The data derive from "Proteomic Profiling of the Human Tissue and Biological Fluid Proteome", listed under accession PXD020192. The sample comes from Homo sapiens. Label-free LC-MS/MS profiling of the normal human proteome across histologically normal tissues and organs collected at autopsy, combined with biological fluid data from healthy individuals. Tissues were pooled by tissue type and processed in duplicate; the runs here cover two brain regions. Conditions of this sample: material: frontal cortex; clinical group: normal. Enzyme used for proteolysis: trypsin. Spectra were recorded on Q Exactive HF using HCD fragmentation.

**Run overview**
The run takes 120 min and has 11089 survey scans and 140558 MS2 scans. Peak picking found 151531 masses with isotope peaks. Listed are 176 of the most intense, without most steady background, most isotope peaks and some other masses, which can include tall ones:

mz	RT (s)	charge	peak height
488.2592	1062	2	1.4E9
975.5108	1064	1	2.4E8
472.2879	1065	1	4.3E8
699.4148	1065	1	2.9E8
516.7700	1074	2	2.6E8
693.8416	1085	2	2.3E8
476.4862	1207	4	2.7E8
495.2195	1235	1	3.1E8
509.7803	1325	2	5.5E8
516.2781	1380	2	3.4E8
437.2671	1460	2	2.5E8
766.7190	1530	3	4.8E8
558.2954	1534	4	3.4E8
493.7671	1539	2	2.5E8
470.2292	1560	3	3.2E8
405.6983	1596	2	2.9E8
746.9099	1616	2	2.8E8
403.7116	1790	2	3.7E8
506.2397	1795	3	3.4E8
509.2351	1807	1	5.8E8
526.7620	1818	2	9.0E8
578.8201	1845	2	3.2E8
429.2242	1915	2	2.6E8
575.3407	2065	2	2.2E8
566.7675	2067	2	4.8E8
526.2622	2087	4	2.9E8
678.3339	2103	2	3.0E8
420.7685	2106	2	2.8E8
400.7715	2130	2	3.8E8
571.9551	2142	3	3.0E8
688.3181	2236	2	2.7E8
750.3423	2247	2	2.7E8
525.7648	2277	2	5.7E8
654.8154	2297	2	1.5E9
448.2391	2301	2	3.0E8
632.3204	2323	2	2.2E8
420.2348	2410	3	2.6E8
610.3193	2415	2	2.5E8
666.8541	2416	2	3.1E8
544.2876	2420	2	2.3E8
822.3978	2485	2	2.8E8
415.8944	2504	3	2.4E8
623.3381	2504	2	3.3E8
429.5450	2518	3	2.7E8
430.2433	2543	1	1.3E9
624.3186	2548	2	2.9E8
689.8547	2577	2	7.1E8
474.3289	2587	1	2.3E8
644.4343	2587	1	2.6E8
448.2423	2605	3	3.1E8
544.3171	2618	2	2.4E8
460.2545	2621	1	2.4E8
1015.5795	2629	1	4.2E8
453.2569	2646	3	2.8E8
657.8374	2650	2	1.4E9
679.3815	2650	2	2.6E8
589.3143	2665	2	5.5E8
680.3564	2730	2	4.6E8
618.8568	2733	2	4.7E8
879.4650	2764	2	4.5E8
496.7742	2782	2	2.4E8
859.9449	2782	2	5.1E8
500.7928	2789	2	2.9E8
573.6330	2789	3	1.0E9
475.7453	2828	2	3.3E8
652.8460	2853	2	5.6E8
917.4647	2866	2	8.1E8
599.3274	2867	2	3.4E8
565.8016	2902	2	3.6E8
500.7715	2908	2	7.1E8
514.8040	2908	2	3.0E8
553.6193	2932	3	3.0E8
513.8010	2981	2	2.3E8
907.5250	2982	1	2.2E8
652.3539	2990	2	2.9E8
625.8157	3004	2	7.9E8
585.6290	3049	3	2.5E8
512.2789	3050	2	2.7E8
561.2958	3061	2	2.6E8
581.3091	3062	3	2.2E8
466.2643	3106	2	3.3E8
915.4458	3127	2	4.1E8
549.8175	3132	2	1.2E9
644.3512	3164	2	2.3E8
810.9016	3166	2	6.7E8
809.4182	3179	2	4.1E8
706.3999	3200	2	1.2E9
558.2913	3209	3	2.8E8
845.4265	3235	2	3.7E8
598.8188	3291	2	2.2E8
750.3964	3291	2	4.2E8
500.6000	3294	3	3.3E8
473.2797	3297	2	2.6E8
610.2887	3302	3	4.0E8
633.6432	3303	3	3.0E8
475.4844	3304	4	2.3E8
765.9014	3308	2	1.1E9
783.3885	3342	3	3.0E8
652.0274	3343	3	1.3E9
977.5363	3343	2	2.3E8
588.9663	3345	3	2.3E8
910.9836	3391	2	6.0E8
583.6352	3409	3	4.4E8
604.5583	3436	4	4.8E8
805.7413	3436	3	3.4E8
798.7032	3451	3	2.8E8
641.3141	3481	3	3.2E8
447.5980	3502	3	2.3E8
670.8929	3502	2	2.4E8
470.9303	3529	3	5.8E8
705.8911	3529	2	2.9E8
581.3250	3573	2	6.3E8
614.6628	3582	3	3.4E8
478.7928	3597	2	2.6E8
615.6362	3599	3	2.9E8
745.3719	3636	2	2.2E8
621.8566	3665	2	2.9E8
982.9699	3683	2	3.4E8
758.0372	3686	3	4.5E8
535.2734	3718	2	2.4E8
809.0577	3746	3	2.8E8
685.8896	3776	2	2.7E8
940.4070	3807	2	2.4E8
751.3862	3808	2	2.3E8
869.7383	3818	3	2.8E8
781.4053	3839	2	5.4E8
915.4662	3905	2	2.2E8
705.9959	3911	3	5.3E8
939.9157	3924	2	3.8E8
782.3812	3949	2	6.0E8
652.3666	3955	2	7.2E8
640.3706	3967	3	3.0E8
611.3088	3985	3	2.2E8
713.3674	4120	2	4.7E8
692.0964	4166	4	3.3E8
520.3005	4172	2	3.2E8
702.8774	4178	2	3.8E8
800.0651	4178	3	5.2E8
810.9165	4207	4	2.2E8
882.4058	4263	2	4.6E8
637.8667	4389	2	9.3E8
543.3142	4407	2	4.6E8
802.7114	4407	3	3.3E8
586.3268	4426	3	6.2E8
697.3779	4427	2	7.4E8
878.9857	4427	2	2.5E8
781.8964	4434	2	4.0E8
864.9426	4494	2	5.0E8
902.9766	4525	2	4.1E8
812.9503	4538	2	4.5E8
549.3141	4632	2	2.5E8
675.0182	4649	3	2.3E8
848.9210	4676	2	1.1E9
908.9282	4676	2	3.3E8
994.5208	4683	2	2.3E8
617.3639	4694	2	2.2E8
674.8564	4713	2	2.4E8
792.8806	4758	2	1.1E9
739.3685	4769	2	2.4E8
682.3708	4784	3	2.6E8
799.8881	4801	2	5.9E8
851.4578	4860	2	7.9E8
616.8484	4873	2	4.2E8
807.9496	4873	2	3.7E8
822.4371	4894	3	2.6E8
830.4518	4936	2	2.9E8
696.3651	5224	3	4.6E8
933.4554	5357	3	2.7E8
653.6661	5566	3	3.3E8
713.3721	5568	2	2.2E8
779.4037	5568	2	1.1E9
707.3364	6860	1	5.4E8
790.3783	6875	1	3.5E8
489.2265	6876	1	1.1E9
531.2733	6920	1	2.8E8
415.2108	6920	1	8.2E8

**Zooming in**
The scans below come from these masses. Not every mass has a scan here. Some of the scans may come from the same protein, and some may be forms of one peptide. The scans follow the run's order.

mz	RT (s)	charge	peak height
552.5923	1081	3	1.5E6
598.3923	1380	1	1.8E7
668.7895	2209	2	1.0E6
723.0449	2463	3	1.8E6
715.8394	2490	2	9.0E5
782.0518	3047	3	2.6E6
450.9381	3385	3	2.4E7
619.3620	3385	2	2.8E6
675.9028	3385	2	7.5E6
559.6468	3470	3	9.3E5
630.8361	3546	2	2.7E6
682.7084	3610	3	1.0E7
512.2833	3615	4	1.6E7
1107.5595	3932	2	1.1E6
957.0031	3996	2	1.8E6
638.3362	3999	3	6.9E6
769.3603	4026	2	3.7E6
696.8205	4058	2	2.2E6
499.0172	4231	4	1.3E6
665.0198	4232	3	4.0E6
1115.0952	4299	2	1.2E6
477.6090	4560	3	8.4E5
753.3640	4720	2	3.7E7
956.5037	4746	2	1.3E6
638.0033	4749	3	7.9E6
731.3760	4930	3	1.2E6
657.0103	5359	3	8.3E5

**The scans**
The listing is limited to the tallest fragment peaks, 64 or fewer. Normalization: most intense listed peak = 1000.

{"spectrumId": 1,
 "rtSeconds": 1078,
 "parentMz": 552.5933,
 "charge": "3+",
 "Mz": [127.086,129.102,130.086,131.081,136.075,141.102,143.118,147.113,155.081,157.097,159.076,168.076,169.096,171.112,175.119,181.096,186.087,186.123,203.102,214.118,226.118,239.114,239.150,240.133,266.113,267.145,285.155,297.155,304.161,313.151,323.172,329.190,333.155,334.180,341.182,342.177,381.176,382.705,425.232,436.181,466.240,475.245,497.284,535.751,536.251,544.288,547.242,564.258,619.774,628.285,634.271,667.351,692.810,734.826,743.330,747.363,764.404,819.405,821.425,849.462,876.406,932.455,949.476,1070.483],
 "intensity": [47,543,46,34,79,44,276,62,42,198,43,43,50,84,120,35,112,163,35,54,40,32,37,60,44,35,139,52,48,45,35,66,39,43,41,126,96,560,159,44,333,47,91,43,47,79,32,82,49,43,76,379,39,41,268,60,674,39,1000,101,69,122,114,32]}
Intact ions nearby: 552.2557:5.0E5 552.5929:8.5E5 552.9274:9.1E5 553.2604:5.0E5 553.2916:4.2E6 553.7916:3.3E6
What each peak is: 143.118 [a2]; 171.112 [b2]; 175.119 [y1]; 304.161 [y2]; 535.751 [y8^2+]; 536.251 [y8^2+ iso1]; 547.242 [y4]; 564.258 [y9^2+]; 619.774 [y10-17^2+]; 628.285 [y10^2+]; 634.271 [y5]; 692.810 [y11^2+]; 734.826 [y12-17^2+]; 743.330 [y12^2+]; 747.363 [y6]; 876.406 [y7]; 1070.483 [y8]
Sequence: AVTEQGH[+57.0215]ELSNEER
Posterior probability: 0.90
Runners-up: nothing close
Source protein: 14-3-3 protein beta/alpha (YWHAB, P31946)

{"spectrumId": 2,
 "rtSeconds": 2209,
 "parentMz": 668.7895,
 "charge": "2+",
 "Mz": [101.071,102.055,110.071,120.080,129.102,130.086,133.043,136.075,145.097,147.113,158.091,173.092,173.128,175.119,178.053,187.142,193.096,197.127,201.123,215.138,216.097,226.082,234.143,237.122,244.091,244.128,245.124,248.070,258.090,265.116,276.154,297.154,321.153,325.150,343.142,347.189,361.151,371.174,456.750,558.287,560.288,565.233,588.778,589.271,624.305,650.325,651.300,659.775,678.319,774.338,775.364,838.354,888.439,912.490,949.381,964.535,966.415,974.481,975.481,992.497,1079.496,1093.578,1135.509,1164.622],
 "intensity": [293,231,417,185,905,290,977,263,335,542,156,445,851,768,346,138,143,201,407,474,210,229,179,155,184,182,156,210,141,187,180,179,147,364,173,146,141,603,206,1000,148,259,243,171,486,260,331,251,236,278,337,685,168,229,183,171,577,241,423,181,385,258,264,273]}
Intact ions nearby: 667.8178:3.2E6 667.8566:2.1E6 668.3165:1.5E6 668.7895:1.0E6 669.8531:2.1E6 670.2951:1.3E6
What each peak is: 101.071 [Imm-Q]; 102.055 [Imm-E]; 133.043 [a1]; 158.091 [y1-17]; 175.119 [y1]; 258.090 [b2]; 371.174 [b3]; 588.778 [y9^2+]; 678.319 [y5]; 838.354 [y6]; 949.381 [y7-17]; 966.415 [y7]; 1079.496 [y8]
Sequence: C[+57.0215]PLQC[+57.0215]IC[+57.0215]TER
Posterior probability: 0.99
Runners-up: nothing close
Source protein: Oligodendrocyte-myelin glycoprotein (OMG, P23515)

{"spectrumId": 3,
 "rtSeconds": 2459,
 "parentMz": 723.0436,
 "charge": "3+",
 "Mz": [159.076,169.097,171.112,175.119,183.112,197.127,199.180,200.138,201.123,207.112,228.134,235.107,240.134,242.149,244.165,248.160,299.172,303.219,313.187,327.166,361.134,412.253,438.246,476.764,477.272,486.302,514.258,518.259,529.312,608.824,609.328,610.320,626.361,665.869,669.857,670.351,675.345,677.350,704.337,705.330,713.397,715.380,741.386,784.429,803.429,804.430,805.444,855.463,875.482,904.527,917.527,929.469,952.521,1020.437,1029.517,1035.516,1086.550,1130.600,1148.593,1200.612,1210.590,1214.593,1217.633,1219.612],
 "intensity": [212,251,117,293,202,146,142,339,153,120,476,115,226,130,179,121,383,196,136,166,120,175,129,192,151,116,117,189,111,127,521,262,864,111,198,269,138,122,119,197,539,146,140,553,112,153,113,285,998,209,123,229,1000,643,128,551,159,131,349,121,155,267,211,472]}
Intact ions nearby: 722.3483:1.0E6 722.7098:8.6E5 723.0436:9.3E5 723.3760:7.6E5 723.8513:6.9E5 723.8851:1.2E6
What each peak is: 159.076 [b2]; 175.119 [y1]; 228.134 [y4-17^2+]; 240.134 [PAA internal]; 327.166 [PAAS internal]; 361.134 [b4]; 476.764 [y10^2+]; 529.312 [y5]; 609.328 [y6-17]; 626.361 [y6]; 713.397 [y7]; 784.429 [y8]; 855.463 [y9]; 952.521 [y10]; 1086.550 [b11]; 1214.593 [b12]
Sequence: SASDINLKGEAQPAASPGPSLR as its M+1 isotope
Posterior probability: 0.90
Runners-up: nothing close
Source protein: SH3 and multiple ankyrin repeat domains protein 3 (SHANK3, Q9BYB0)

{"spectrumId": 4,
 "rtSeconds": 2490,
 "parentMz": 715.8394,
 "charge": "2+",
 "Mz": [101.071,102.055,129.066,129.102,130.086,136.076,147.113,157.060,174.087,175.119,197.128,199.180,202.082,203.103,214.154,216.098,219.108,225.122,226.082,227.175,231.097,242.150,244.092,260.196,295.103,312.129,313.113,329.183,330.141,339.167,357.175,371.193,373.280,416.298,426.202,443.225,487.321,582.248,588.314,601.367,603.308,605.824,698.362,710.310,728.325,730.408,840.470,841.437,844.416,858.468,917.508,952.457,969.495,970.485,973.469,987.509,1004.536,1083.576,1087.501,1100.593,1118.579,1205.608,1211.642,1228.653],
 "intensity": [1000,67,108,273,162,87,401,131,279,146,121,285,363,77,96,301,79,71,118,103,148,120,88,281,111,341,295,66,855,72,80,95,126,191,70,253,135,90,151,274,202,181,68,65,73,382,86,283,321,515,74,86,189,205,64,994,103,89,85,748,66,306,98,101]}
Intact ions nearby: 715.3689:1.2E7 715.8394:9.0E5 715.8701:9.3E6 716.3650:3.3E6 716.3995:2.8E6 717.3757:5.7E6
What each peak is: 102.055 [Imm-E]; 175.119 [y1]; 203.103 [a2]; 231.097 [b2]; 844.416 [y7]; 1087.501 [y9]
Sequence: TELNEPLSNEER
Posterior probability: 0.75
Runners-up: nothing close
Source protein: 14-3-3 protein gamma (YWHAG, P61981), if the peptide is right

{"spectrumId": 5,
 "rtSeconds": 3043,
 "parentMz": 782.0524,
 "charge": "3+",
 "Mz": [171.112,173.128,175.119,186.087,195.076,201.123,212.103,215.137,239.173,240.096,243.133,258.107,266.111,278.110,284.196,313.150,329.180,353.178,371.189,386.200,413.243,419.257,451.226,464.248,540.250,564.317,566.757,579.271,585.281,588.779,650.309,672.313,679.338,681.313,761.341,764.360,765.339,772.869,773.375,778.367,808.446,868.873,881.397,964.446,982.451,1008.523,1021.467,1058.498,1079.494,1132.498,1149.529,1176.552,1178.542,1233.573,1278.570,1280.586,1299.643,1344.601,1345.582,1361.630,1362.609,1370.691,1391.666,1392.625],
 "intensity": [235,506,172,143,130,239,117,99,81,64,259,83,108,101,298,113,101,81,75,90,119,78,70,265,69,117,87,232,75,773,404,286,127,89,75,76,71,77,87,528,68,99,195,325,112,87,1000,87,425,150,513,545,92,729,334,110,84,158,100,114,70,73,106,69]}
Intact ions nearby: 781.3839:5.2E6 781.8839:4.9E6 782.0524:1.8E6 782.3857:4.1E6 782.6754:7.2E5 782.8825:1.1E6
What each peak is: 201.123 [y3-18^2+]; 212.103 [b2-18]; 313.150 [b3-18]; 419.257 [y3]; 808.446 [y6]; 1008.523 [y8]; 1299.643 [y10]; 1370.691 [y11]
Sequence: QTTVSNSQQAYQEAFEISK[+57.0215]K
Posterior probability: 0.35
Runners-up: nothing close
Source protein: 14-3-3 protein beta/alpha (YWHAB, P31946), if the peptide is right

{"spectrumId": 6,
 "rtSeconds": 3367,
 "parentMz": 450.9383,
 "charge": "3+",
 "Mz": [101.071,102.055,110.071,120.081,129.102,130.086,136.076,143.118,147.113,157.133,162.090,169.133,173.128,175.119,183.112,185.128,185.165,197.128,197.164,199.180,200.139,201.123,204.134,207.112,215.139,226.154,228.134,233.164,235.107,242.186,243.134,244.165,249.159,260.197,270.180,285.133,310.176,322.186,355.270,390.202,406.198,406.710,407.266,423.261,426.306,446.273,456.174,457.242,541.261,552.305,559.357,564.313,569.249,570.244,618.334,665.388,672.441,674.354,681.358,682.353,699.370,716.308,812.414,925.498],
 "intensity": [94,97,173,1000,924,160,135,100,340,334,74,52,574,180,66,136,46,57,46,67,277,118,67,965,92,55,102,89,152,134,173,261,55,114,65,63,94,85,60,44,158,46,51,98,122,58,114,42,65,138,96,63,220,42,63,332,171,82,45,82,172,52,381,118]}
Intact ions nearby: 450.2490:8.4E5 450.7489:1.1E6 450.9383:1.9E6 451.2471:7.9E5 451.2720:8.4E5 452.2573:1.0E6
What each peak is: 101.071 [Imm-Q]; 129.102 [y1-18]; 130.086 [y1-17]; 147.113 [y1]; 157.133 [a2]; 185.128 [b2]; 226.154 [y2-18]; 244.165 [y2]; 406.710 [y7^2+]; 426.306 [b4]; 812.414 [y7]; 925.498 [y8]
Sequence: LAIKLPDDQIPK
Posterior probability: 0.90
Runners-up: nothing close
Source protein: ATP-dependent 6-phosphofructokinase, platelet type (PFKP, Q01813)

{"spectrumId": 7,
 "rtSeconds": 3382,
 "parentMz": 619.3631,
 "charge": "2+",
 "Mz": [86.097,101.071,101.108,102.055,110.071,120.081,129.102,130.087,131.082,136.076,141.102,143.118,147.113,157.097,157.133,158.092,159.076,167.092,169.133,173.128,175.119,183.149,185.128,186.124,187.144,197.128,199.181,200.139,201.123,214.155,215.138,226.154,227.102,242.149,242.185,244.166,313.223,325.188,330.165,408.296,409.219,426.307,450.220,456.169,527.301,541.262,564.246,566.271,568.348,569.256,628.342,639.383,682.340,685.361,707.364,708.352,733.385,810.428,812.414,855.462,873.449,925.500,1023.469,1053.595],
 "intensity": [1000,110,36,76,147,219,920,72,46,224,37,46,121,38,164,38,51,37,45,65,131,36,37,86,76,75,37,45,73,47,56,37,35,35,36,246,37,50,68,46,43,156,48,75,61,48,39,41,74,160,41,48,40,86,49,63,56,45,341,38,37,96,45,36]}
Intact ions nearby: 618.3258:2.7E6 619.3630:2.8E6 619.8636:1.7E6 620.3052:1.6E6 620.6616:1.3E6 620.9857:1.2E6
Against scan 6, this peptide measures about 113.08 Da lighter. The two peak together, so the shorter may have broken off the longer in the ion source. Recurring here: scan 6's y1, y2, y7 and y8. Shifted by that mass: scan 6's b4 to 313.223 (b3 here).
What each peak is: 86.097 [Imm-L/I]; 101.071 [Imm-Q]; 101.108 [Imm-K]; 129.102 [y1-18]; 130.087 [y1-17]; 147.113 [y1]; 157.133 [a2]; 185.128 [b2]; 226.154 [y2-18]; 244.166 [y2]; 313.223 [b3]; 408.296 [b4-18]; 426.307 [b4]; 527.301 [y9^2+]; 569.256 [PDDQI internal]; 812.414 [y7]; 925.500 [y8]; 1053.595 [y9]
Sequence: AIKLPDDQIPK
Posterior probability: 0.99
Runners-up: nothing close
Source protein: ATP-dependent 6-phosphofructokinase, platelet type (PFKP, Q01813)

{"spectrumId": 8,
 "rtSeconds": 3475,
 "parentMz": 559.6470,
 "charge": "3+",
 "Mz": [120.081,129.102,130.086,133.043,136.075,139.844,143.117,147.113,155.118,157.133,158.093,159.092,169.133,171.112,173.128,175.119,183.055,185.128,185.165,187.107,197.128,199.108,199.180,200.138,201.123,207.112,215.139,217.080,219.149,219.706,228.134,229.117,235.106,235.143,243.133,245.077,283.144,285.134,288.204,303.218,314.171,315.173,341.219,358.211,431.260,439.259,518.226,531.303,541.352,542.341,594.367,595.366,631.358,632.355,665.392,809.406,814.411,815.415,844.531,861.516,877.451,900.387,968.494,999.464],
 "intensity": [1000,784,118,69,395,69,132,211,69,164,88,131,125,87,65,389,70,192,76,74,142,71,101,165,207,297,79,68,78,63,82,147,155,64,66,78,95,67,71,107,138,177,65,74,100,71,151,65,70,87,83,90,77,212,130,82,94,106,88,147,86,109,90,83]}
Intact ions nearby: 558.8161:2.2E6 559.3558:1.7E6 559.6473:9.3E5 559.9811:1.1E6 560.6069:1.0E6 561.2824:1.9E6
What each peak is: 129.102 [y1-18]; 130.086 [y1-17]; 136.075 [Imm-Y]; 147.113 [y1]; 431.260 [y7^2+]; 518.226 [b4]; 665.392 [y5]; 861.516 [y7]
Sequence: [-17.0265]-QYKDVAKPVIELYK
Posterior probability: 0.90
Runners-up: nothing close
Source protein: Adenylate kinase 4, mitochondrial (AK4, P27144)

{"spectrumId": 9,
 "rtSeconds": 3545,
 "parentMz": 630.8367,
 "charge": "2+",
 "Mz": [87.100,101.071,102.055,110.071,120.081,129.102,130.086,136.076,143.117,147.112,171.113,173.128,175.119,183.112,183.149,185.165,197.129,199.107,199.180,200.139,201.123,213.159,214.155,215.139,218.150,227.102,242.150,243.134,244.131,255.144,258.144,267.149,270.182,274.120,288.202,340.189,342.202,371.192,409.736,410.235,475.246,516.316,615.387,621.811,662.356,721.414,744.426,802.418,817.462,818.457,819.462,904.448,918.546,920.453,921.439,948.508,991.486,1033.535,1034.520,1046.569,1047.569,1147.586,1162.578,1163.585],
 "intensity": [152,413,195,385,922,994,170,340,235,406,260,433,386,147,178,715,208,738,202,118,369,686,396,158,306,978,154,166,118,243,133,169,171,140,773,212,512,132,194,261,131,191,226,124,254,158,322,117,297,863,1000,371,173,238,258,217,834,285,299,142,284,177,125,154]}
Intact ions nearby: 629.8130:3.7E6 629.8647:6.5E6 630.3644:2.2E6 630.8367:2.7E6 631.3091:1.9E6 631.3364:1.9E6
What each peak is: 102.055 [Imm-E]; 143.117 [a2]; 171.113 [b2]; 175.119 [y1]; 270.182 [b3]; 288.202 [y2]; 516.316 [y4]; 615.387 [y5]; 744.426 [y6]; 904.448 [y7]; 991.486 [y8]; 1147.586 [y10]
Sequence: LGVSC[+57.0215]EVIDLR
Posterior probability: 0.99
Runners-up: nothing close
Source protein: 2-oxoisovalerate dehydrogenase subunit beta, mitochondrial (BCKDHB, P21953)

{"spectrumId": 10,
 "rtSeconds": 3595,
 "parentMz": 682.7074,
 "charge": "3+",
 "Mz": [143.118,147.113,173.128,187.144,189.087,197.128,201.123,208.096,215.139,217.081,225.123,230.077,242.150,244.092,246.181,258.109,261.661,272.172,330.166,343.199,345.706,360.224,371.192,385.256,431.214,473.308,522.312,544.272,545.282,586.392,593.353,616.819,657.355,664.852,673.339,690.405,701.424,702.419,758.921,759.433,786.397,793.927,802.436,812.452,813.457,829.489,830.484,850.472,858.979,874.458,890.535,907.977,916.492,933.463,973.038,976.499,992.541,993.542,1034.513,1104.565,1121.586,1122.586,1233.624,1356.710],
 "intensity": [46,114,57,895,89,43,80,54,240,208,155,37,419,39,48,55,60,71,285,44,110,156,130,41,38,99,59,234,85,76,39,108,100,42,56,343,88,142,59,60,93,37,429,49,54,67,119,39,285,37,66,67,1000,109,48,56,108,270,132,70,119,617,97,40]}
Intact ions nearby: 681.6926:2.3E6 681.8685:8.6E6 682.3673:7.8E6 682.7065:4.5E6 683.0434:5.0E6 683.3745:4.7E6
What each peak is: 173.128 [IS-28 internal]; 187.144 [a2]; 189.087 [ES-28 internal]; 197.128 [b2-18]; 201.123 [IS internal]; 215.139 [b2]; 217.081 [ES internal]; 261.661 [y4^2+]; 272.172 [y2]; 330.166 [b3]; 345.706 [y6^2+]; 385.256 [y3]; 522.312 [y4]; 593.353 [y5]; 690.405 [y6]; 758.921 [y13^2+]; 793.927 [y14-17^2+]; 802.436 [y14^2+]; 850.472 [y15-17^2+]; 858.979 [y15^2+]; 907.977 [y16-17^2+]; 916.492 [y16^2+]; 973.038 [y17^2+]; 1356.710 [b12]
Sequence: TLDISNNRLESLPAHLPR
Posterior probability: 0.99
Runners-up: nothing close
Source protein: Oligodendrocyte-myelin glycoprotein (OMG, P23515)

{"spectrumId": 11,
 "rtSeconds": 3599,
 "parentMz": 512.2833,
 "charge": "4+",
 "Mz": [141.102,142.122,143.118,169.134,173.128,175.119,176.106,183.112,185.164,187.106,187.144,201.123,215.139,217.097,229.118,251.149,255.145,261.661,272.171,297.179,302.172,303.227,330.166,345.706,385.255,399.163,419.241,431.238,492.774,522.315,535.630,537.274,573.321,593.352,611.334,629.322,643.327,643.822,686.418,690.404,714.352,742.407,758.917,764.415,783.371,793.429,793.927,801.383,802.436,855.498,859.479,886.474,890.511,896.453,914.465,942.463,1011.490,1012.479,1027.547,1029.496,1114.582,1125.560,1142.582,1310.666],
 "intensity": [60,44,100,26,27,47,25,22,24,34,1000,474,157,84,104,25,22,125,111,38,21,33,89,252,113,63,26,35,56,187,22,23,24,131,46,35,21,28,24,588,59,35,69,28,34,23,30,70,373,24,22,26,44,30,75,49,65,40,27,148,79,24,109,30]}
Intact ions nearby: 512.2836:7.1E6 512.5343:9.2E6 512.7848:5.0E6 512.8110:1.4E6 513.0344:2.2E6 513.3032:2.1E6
Same neutral mass as scan 10, at another charge and at about the same time. The peaks in common include scan 10's y3, y4, y4^2+, y5, y6, y6^2+, y13^2+ and y14^2+.
What each peak is: 173.128 [IS-28 internal]; 175.119 [y1]; 183.112 [IS-18 internal]; 187.144 [a2]; 201.123 [IS internal]; 215.139 [b2]; 229.118 [LD internal]; 251.149 [HL internal]; 255.145 [y2-17]; 261.661 [y4^2+]; 272.171 [y2]; 297.179 [y5^2+]; 302.172 [a3]; 330.166 [b3]; 345.706 [y6^2+]; 385.255 [y3]; 419.241 [LPAH internal]; 522.315 [y4]; 593.352 [y5]; 611.334 [y16^3+]; 690.404 [y6]; 758.917 [y13^2+]; 793.429 [y14-18^2+]; 793.927 [y14-17^2+]; 802.436 [y14^2+]; 886.474 [a8]; 896.453 [b8-18]; 914.465 [b8]; 1027.547 [b9]
Sequence: TLDISNNRLESLPAHLPR
Posterior probability: 0.99
Runners-up: nothing close
Source protein: Oligodendrocyte-myelin glycoprotein (OMG, P23515)

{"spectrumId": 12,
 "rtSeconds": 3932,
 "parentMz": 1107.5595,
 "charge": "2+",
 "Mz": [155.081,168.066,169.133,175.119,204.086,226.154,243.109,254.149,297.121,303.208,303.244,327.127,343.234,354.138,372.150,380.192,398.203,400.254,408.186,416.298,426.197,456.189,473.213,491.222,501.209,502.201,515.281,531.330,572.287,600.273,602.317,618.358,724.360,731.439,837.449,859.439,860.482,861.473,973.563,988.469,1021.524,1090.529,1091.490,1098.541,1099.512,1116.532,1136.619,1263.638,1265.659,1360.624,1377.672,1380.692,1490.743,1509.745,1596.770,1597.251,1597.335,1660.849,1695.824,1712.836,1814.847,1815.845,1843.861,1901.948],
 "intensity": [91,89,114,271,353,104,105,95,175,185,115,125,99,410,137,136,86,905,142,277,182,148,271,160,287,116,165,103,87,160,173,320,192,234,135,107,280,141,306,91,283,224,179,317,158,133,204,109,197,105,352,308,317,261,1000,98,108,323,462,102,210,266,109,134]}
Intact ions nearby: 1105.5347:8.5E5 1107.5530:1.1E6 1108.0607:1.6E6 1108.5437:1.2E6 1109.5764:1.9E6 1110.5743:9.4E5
What each peak is: 254.149 [GPV internal]; 327.127 [b4]; 343.234 [y3]; 398.203 [a5]; 400.254 [y4]; 408.186 [b5-18]; 426.197 [b5]; 515.281 [y5]; 602.317 [y6]; 724.360 [b8]; 837.449 [b9]; 859.439 [y8]; 1021.524 [y19^2+]; 1098.541 [b11]; 1099.512 [y10-17]; 1116.532 [y10]; 1263.638 [y11]; 1360.624 [y12-17]; 1377.672 [y12]; 1490.743 [y13]; 1660.849 [y15]; 1814.847 [b17]; 1815.845 [b17 iso1]
Sequence: GDGPVQGIINFEQKESN[+0.9840]GPVK
Posterior probability: 0.99
Runners-up: nothing close
Source protein: Superoxide dismutase [Cu-Zn] (SOD1, P00441)

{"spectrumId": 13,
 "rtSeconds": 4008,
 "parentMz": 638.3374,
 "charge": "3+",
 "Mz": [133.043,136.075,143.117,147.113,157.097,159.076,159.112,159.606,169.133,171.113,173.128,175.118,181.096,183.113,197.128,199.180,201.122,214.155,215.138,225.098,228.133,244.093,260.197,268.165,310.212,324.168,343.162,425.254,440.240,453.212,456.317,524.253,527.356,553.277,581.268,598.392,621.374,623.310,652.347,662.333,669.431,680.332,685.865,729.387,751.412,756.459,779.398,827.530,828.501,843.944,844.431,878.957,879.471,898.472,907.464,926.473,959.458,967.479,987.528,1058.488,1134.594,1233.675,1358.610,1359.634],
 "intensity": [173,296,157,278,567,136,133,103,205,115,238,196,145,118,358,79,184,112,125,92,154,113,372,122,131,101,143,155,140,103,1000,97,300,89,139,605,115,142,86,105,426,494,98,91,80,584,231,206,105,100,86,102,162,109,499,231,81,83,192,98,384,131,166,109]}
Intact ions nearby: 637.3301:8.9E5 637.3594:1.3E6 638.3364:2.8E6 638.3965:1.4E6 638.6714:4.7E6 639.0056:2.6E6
What each peak is: 133.043 [Imm-C(cam)]; 147.113 [y1]; 157.097 [b2]; 159.076 [AS internal]; 169.133 [PV-28 internal]; 173.128 [LS-28 internal]; 183.113 [LS-18 internal]; 197.128 [PV internal]; 201.122 [LS internal]; 225.098 [SH internal]; 228.133 [b3]; 244.093 [GAD internal]; 260.197 [y2]; 268.165 [APV internal]; 310.212 [PVI internal]; 324.168 [SHV internal]; 343.162 [b4]; 453.212 [DLSH internal]; 456.317 [y4]; 527.356 [y5]; 598.392 [y6]; 662.333 [b7-18]; 669.431 [y7]; 680.332 [b7]; 685.865 [y13^2+]; 729.387 [y14^2+]; 751.412 [a8]; 756.459 [y8]; 779.398 [b8]; 878.957 [y17^2+]; 898.472 [y18-18^2+]; 907.464 [y18^2+]; 926.473 [b9]; 987.528 [y10]; 1134.594 [y11]; 1233.675 [y12]
Sequence: VGADLSHVFC[+57.0215]ASAAAPVIK
Posterior probability: 0.99
Runners-up: nothing close
Source protein: ATP-dependent (S)-NAD(P)H-hydrate dehydratase (NAXD, Q8IW45)

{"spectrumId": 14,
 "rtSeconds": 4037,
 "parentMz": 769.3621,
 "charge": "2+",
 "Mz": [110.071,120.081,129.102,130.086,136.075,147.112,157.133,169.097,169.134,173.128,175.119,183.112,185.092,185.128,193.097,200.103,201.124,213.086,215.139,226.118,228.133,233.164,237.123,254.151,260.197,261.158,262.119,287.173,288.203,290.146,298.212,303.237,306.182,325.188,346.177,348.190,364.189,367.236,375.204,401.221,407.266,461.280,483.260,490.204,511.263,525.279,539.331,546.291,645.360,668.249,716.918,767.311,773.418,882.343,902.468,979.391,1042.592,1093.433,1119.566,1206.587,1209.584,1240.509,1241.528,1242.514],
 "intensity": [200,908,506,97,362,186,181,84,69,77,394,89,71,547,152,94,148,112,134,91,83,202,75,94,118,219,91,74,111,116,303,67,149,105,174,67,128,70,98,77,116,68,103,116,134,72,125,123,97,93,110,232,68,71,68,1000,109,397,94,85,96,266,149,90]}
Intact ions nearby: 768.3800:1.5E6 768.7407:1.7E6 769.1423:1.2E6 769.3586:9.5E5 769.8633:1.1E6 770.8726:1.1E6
What each peak is: 120.081 [Imm-F]; 157.133 [a2]; 175.119 [y1]; 185.092 [PD-28 internal]; 185.128 [b2]; 213.086 [PD internal]; 233.164 [LF-28 internal]; 261.158 [LF internal]; 262.119 [FN internal]; 290.146 [y2]; 298.212 [b3]; 375.204 [LFN internal]; 490.204 [y7^2+]; 668.249 [y4]; 767.311 [y5]; 882.343 [y6]; 979.391 [y7]; 1093.433 [y8]; 1240.509 [y9]
Sequence: LALFNPDVC[+57.0215]W[+31.9898]DR
Posterior probability: 0.90
Runners-up: nothing close
Source protein: Cytochrome c oxidase subunit NDUFA4 (NDUFA4, O00483)

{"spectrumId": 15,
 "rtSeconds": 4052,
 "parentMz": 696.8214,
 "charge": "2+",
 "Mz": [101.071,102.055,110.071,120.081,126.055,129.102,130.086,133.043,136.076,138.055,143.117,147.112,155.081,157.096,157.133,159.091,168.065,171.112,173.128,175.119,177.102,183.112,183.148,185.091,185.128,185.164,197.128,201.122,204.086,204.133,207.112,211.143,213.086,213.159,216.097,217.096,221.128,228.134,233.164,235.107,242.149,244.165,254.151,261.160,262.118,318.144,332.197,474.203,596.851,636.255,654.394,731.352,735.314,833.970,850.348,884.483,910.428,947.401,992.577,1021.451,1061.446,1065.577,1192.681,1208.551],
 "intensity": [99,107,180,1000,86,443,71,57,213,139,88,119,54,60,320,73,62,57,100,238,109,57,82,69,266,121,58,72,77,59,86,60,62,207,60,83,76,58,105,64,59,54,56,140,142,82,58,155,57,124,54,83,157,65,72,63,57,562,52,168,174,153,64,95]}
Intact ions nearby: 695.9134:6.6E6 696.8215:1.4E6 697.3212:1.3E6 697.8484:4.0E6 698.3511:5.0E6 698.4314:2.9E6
What each peak is: 120.081 [Imm-F]; 133.043 [Imm-C(cam)]; 157.133 [a2]; 159.091 [Imm-W]; 175.119 [y1]; 185.128 [b2]; 332.197 [b3]; 474.203 [y7^2+]; 636.255 [y4]; 850.348 [y6]; 947.401 [y7]; 1061.446 [y8]
Sequence: ALFNPDVC[+57.0215]WDR
Posterior probability: 0.99
Runners-up: nothing close
Source protein: Cytochrome c oxidase subunit NDUFA4 (NDUFA4, O00483)

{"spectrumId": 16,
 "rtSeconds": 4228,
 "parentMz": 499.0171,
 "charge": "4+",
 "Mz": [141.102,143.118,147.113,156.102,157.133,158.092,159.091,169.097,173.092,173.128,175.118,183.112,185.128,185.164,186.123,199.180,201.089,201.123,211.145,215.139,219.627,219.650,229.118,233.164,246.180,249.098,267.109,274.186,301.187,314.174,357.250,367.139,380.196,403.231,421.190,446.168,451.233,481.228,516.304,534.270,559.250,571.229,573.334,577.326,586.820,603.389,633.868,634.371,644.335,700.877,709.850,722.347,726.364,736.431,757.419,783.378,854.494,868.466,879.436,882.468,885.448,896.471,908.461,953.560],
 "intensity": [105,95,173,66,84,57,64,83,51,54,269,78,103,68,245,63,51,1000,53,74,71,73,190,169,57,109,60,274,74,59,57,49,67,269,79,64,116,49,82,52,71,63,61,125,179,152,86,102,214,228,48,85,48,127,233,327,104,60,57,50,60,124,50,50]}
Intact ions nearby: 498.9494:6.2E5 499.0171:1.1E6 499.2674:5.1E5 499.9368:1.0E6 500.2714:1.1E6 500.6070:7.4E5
What each peak is: 158.092 [y1-17]; 175.118 [y1]; 186.123 [a2]; 274.186 [y2]; 403.231 [y3]; 573.334 [y5]; 586.820 [y10^2+]; 644.335 [y11^2+]; 700.877 [y12^2+]; 757.419 [y13^2+]
Sequence: NVEHIIDSLRNEGIEVR
Posterior probability: 0.99
Runners-up: nothing close
Source protein: NAD kinase 2, mitochondrial (NADK2, Q4G0N4)

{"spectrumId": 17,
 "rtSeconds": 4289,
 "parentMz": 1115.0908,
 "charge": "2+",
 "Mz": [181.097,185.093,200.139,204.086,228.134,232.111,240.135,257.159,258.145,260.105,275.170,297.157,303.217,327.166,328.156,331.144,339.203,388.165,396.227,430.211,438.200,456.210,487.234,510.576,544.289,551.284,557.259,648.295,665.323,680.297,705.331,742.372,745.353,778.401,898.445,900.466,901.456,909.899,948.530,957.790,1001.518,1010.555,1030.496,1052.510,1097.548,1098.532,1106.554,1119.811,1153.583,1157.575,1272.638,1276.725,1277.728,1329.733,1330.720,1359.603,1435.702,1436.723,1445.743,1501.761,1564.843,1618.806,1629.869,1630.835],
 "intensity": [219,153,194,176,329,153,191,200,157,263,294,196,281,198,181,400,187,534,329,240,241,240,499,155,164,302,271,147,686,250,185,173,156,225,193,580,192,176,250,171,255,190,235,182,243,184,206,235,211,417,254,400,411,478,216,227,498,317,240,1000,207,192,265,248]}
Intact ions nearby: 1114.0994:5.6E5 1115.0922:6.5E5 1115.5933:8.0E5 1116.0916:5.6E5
What each peak is: 200.139 [a2]; 228.134 [b2]; 232.111 [VC[+57.0215]-28 internal]; 257.159 [y2-18]; 258.145 [y2-17]; 260.105 [VC[+57.0215] internal]; 275.170 [y2]; 388.165 [b3]; 487.234 [b4]; 551.284 [y4]; 648.295 [y5-17]; 665.323 [y5]; 742.372 [y14-18^2+]; 778.401 [y6]; 900.466 [b8]; 948.530 [y8]; 1001.518 [y18^2+]; 1106.554 [parent-17^2+]; 1153.583 [b11]; 1329.733 [y12]; 1501.761 [y14]; 1564.843 [b15]; 1629.869 [y15]
Sequence: [+57.0215]-AVC[+57.0215]VLKGDGPVQGIINFEQK
Posterior probability: 0.70
Runners-up: nothing close
Source protein: Superoxide dismutase [Cu-Zn] (SOD1, P00441), if the peptide is right

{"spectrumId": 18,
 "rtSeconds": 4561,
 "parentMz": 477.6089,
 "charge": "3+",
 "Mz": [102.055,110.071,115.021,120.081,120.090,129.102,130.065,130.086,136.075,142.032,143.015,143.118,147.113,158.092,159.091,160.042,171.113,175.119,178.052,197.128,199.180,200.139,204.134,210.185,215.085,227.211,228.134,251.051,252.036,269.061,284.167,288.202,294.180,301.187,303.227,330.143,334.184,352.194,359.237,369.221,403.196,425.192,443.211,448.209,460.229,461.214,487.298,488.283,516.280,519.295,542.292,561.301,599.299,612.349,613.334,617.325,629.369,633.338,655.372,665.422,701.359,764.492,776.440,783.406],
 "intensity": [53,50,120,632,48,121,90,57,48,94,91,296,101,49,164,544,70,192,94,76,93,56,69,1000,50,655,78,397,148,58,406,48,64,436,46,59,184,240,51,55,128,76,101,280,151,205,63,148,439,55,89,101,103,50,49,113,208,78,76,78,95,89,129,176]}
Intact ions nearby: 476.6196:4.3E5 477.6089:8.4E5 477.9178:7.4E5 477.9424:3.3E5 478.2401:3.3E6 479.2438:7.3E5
What each peak is: 120.081 [Imm-F]; 158.092 [y1-17]; 175.119 [y1]; 288.202 [y2]; 542.292 [b5]; 612.349 [y5-17]; 629.369 [y5]; 655.372 [b6]; 776.440 [y6]
Sequence: KDVAQIFNNILR
Posterior probability: 0.90
Runners-up: nothing close
Source protein: Calcium-binding protein 39 (CAB39, Q9Y376)

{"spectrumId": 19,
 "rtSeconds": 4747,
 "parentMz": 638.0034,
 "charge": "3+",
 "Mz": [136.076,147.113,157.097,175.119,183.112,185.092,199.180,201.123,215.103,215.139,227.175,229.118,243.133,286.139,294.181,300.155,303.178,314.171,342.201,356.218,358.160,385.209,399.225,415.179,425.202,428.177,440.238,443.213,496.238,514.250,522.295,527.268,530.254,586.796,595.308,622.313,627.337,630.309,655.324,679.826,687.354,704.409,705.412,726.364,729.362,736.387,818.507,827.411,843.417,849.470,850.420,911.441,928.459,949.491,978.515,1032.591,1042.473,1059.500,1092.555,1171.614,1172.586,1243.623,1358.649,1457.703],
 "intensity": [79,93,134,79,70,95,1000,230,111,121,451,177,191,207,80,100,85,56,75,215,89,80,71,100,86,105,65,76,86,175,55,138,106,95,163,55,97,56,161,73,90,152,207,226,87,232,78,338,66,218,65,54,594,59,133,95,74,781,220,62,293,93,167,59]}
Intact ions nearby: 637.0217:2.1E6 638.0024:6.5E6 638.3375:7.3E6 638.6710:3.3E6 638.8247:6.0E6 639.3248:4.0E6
What each peak is: 175.119 [y1]; 199.180 [a2]; 201.123 [EV-28 internal]; 215.103 [VD internal]; 215.139 [IE-28 internal]; 227.175 [b2]; 229.118 [EV internal]; 243.133 [IE internal]; 286.139 [VDA internal]; 300.155 [DAI internal]; 303.178 [y2]; 314.171 [VVD internal]; 342.201 [IEV internal]; 356.218 [b3]; 385.209 [VVDA internal]; 399.225 [VDAI internal]; 440.238 [y3]; 443.213 [EVVD internal]; 527.268 [y4]; 530.254 [y9^2+]; 586.796 [y10^2+]; 622.313 [y11^2+]; 655.324 [y5]; 679.826 [y12^2+]; 726.364 [y6]; 729.362 [y13^2+]; 827.411 [y7]; 843.417 [y15^2+]; 911.441 [y8-17]; 928.459 [y8]; 1042.473 [y9-17]; 1059.500 [y9]; 1172.586 [y10]; 1243.623 [y11]; 1358.649 [y12]; 1457.703 [y13]
Sequence: IIEVVDAIMTTAQSHQR
Posterior probability: 0.99
Runners-up: nothing close
Source protein: ATP-dependent 6-phosphofructokinase, platelet type (PFKP, Q01813)
Likely interfering peptide: SPNELVDDLFK (2+), giving 147.113 [y1]; 185.092 [b2]; 294.181 [y2]; 428.177 [b4]; 522.295 [y4]; 736.387 [y6]; 849.470 [y7]; 978.515 [y8]; 1092.555 [y9]

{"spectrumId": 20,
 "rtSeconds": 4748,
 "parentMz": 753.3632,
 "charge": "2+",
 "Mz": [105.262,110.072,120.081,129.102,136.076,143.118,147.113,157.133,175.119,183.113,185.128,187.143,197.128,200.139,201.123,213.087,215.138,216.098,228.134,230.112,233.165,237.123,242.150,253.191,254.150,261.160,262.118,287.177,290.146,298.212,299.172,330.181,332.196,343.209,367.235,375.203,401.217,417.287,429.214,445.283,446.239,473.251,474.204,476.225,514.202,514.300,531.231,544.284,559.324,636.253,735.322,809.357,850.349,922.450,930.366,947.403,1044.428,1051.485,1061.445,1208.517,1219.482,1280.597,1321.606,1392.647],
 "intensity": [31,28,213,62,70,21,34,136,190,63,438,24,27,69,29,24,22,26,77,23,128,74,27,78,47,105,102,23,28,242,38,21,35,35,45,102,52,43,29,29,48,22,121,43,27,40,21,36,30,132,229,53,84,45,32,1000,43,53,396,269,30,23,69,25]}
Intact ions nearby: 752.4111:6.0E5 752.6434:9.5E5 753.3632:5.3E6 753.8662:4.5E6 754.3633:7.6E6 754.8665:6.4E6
Against scan 14, this peptide measures about 32.00 Da lighter. Shared peaks include that scan's b2, b3, y1 and y2. Shifted by that mass, divided by the ion's charge: scan 14's y4 to 636.253, y5 to 735.322, y6 to 850.349, y7 to 947.403, y7^2+ to 474.204.
What each peak is: 120.081 [Imm-F]; 157.133 [a2]; 175.119 [y1]; 185.128 [b2]; 213.087 [PD internal]; 233.165 [LF-28 internal]; 261.160 [LF internal]; 262.118 [FN internal]; 290.146 [y2]; 298.212 [b3]; 332.196 [ALF internal]; 375.203 [LFN internal]; 417.287 [a4]; 445.283 [b4]; 446.239 [ALFN internal]; 474.204 [y7^2+]; 476.225 [y3]; 531.231 [y8^2+]; 559.324 [b5]; 636.253 [y4]; 735.322 [y5]; 850.349 [y6]; 930.366 [y7-17]; 947.403 [y7]; 1044.428 [y8-17]; 1061.445 [y8]; 1208.517 [y9]; 1321.606 [y10]; 1392.647 [y11]
Sequence: LALFNPDVC[+57.0215]WDR
Posterior probability: 0.99
Runners-up: nothing close
Source protein: Cytochrome c oxidase subunit NDUFA4 (NDUFA4, O00483)

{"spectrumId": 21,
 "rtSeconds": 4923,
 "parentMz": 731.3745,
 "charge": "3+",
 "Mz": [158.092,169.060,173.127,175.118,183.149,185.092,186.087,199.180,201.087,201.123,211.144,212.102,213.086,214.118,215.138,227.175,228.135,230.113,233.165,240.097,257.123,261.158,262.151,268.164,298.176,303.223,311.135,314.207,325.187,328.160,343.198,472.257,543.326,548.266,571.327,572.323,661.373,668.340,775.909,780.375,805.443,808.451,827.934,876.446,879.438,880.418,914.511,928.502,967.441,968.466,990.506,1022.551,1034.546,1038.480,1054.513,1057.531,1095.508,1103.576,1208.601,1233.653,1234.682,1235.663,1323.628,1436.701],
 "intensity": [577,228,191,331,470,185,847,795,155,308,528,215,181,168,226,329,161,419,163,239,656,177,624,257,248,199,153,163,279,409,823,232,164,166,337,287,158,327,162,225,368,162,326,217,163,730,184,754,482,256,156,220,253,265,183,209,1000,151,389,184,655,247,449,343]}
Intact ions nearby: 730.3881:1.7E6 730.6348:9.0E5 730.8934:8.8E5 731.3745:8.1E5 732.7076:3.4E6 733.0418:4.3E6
What each peak is: 158.092 [a2]; 169.060 [b2-17]; 175.118 [y1]; 186.087 [b2]; 214.118 [AAA internal]; 240.097 [b3-17]; 257.123 [b3]; 262.151 [y2]; 311.135 [b4-17]; 328.160 [b4]; 548.266 [y10^2+]; 668.340 [y5]; 876.446 [y16^2+]; 880.418 [y7]; 967.441 [y8]; 1038.480 [y9]; 1095.508 [y10]; 1208.601 [y11]; 1323.628 [y12]; 1436.701 [y13]
Sequence: NAAALTTLLDLGASPDYKDSR
Posterior probability: 0.99
Runners-up: nothing close
Source protein: SH3 and multiple ankyrin repeat domains protein 3 (SHANK3, Q9BYB0)

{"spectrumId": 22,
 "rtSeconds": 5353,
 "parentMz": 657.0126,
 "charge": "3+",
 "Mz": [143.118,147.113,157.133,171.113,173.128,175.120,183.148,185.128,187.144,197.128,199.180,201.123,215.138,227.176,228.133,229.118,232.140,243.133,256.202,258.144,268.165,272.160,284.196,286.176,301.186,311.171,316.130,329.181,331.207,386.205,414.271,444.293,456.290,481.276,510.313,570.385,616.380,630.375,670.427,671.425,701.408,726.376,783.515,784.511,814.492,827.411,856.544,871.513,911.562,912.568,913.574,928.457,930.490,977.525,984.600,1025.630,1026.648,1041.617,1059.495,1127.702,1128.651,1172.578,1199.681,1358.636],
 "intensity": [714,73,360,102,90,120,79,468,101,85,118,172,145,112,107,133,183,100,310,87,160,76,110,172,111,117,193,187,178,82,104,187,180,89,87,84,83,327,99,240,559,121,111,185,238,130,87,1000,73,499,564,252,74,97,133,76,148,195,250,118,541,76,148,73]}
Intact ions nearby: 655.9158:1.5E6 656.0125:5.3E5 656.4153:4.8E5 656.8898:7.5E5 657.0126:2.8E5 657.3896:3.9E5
Compared with scan 19, the neutral mass is about 57.03 Da heavier. Shared peaks include scan 19's y1, y7, y8, y9, y10 and y12. Moved by the same mass: that scan's b2 to 284.196.
What each peak is: 143.118 [a1]; 171.113 [b1]; 175.120 [y1]; 256.202 [a2]; 284.196 [b2]; 827.411 [y7]; 928.457 [y8]; 1059.495 [y9]; 1172.578 [y10]; 1358.636 [y12]
Sequence: [+57.0215]-IIEVVDAIMTTAQSHQR
Posterior probability: 0.65
Runners-up: nothing close
Source protein: ATP-dependent 6-phosphofructokinase, platelet type (PFKP, Q01813), if the peptide is right

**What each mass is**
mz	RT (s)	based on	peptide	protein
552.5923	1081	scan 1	AVTEQGH[+57.0215]ELSNEER	YWHAB
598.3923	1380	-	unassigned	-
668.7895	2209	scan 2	C[+57.0215]PLQC[+57.0215]IC[+57.0215]TER	OMG
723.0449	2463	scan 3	SASDINLKGEAQPAASPGPSLR as its M+1 isotope	SHANK3
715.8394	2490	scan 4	TELNEPLSNEER (uncertain)	YWHAG, if the peptide is right
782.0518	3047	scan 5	QTTVSNSQQAYQEAFEISK[+57.0215]K (only a guess)	YWHAB, if the peptide is right
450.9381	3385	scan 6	LAIKLPDDQIPK	PFKP
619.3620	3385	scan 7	AIKLPDDQIPK	PFKP
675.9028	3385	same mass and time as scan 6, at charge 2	LAIKLPDDQIPK	PFKP
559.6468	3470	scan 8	[-17.0265]-QYKDVAKPVIELYK	AK4
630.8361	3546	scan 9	LGVSC[+57.0215]EVIDLR	BCKDHB
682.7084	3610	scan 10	TLDISNNRLESLPAHLPR	OMG
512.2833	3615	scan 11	TLDISNNRLESLPAHLPR	OMG
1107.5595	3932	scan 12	GDGPVQGIINFEQKESN[+0.9840]GPVK	SOD1
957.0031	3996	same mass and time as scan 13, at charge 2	VGADLSHVFC[+57.0215]ASAAAPVIK	NAXD
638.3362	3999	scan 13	VGADLSHVFC[+57.0215]ASAAAPVIK	NAXD
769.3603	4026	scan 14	LALFNPDVC[+57.0215]W[+31.9898]DR	NDUFA4
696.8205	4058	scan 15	ALFNPDVC[+57.0215]WDR	NDUFA4
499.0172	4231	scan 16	NVEHIIDSLRNEGIEVR	NADK2
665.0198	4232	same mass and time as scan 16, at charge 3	NVEHIIDSLRNEGIEVR	NADK2
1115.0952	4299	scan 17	[+57.0215]-AVC[+57.0215]VLKGDGPVQGIINFEQK (uncertain)	SOD1, if the peptide is right
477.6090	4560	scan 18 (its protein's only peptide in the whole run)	KDVAQIFNNILR	CAB39 (rests on one peptide)
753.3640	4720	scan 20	LALFNPDVC[+57.0215]WDR	NDUFA4
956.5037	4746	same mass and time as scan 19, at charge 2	IIEVVDAIMTTAQSHQR	PFKP
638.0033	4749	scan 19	IIEVVDAIMTTAQSHQR	PFKP
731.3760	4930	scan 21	NAAALTTLLDLGASPDYKDSR	SHANK3
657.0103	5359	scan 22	[+57.0215]-IIEVVDAIMTTAQSHQR (uncertain)	PFKP, if the peptide is right

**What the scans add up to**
- Scans 2, 10 and 11: 2 peptides of Oligodendrocyte-myelin glycoprotein (OMG, P23515). These scans cover residues 26-35 and 82-99 of its 440 residues.
- Scans 3 and 21: 2 peptides of SH3 and multiple ankyrin repeat domains protein 3 (SHANK3, Q9BYB0). These scans cover residues 270-290 and 448-469 of its 1806 residues.
- Scans 6, 7 and 19: 3 peptides of ATP-dependent 6-phosphofructokinase, platelet type (PFKP, Q01813). These scans cover residues 194-210 and 397-408 of its 784 residues. Scan 22 may belong here too.
- Scans 14, 15 and 20: 2 peptides of Cytochrome c oxidase subunit NDUFA4 (NDUFA4, O00483). These scans cover residues 36-47 of its 81 residues.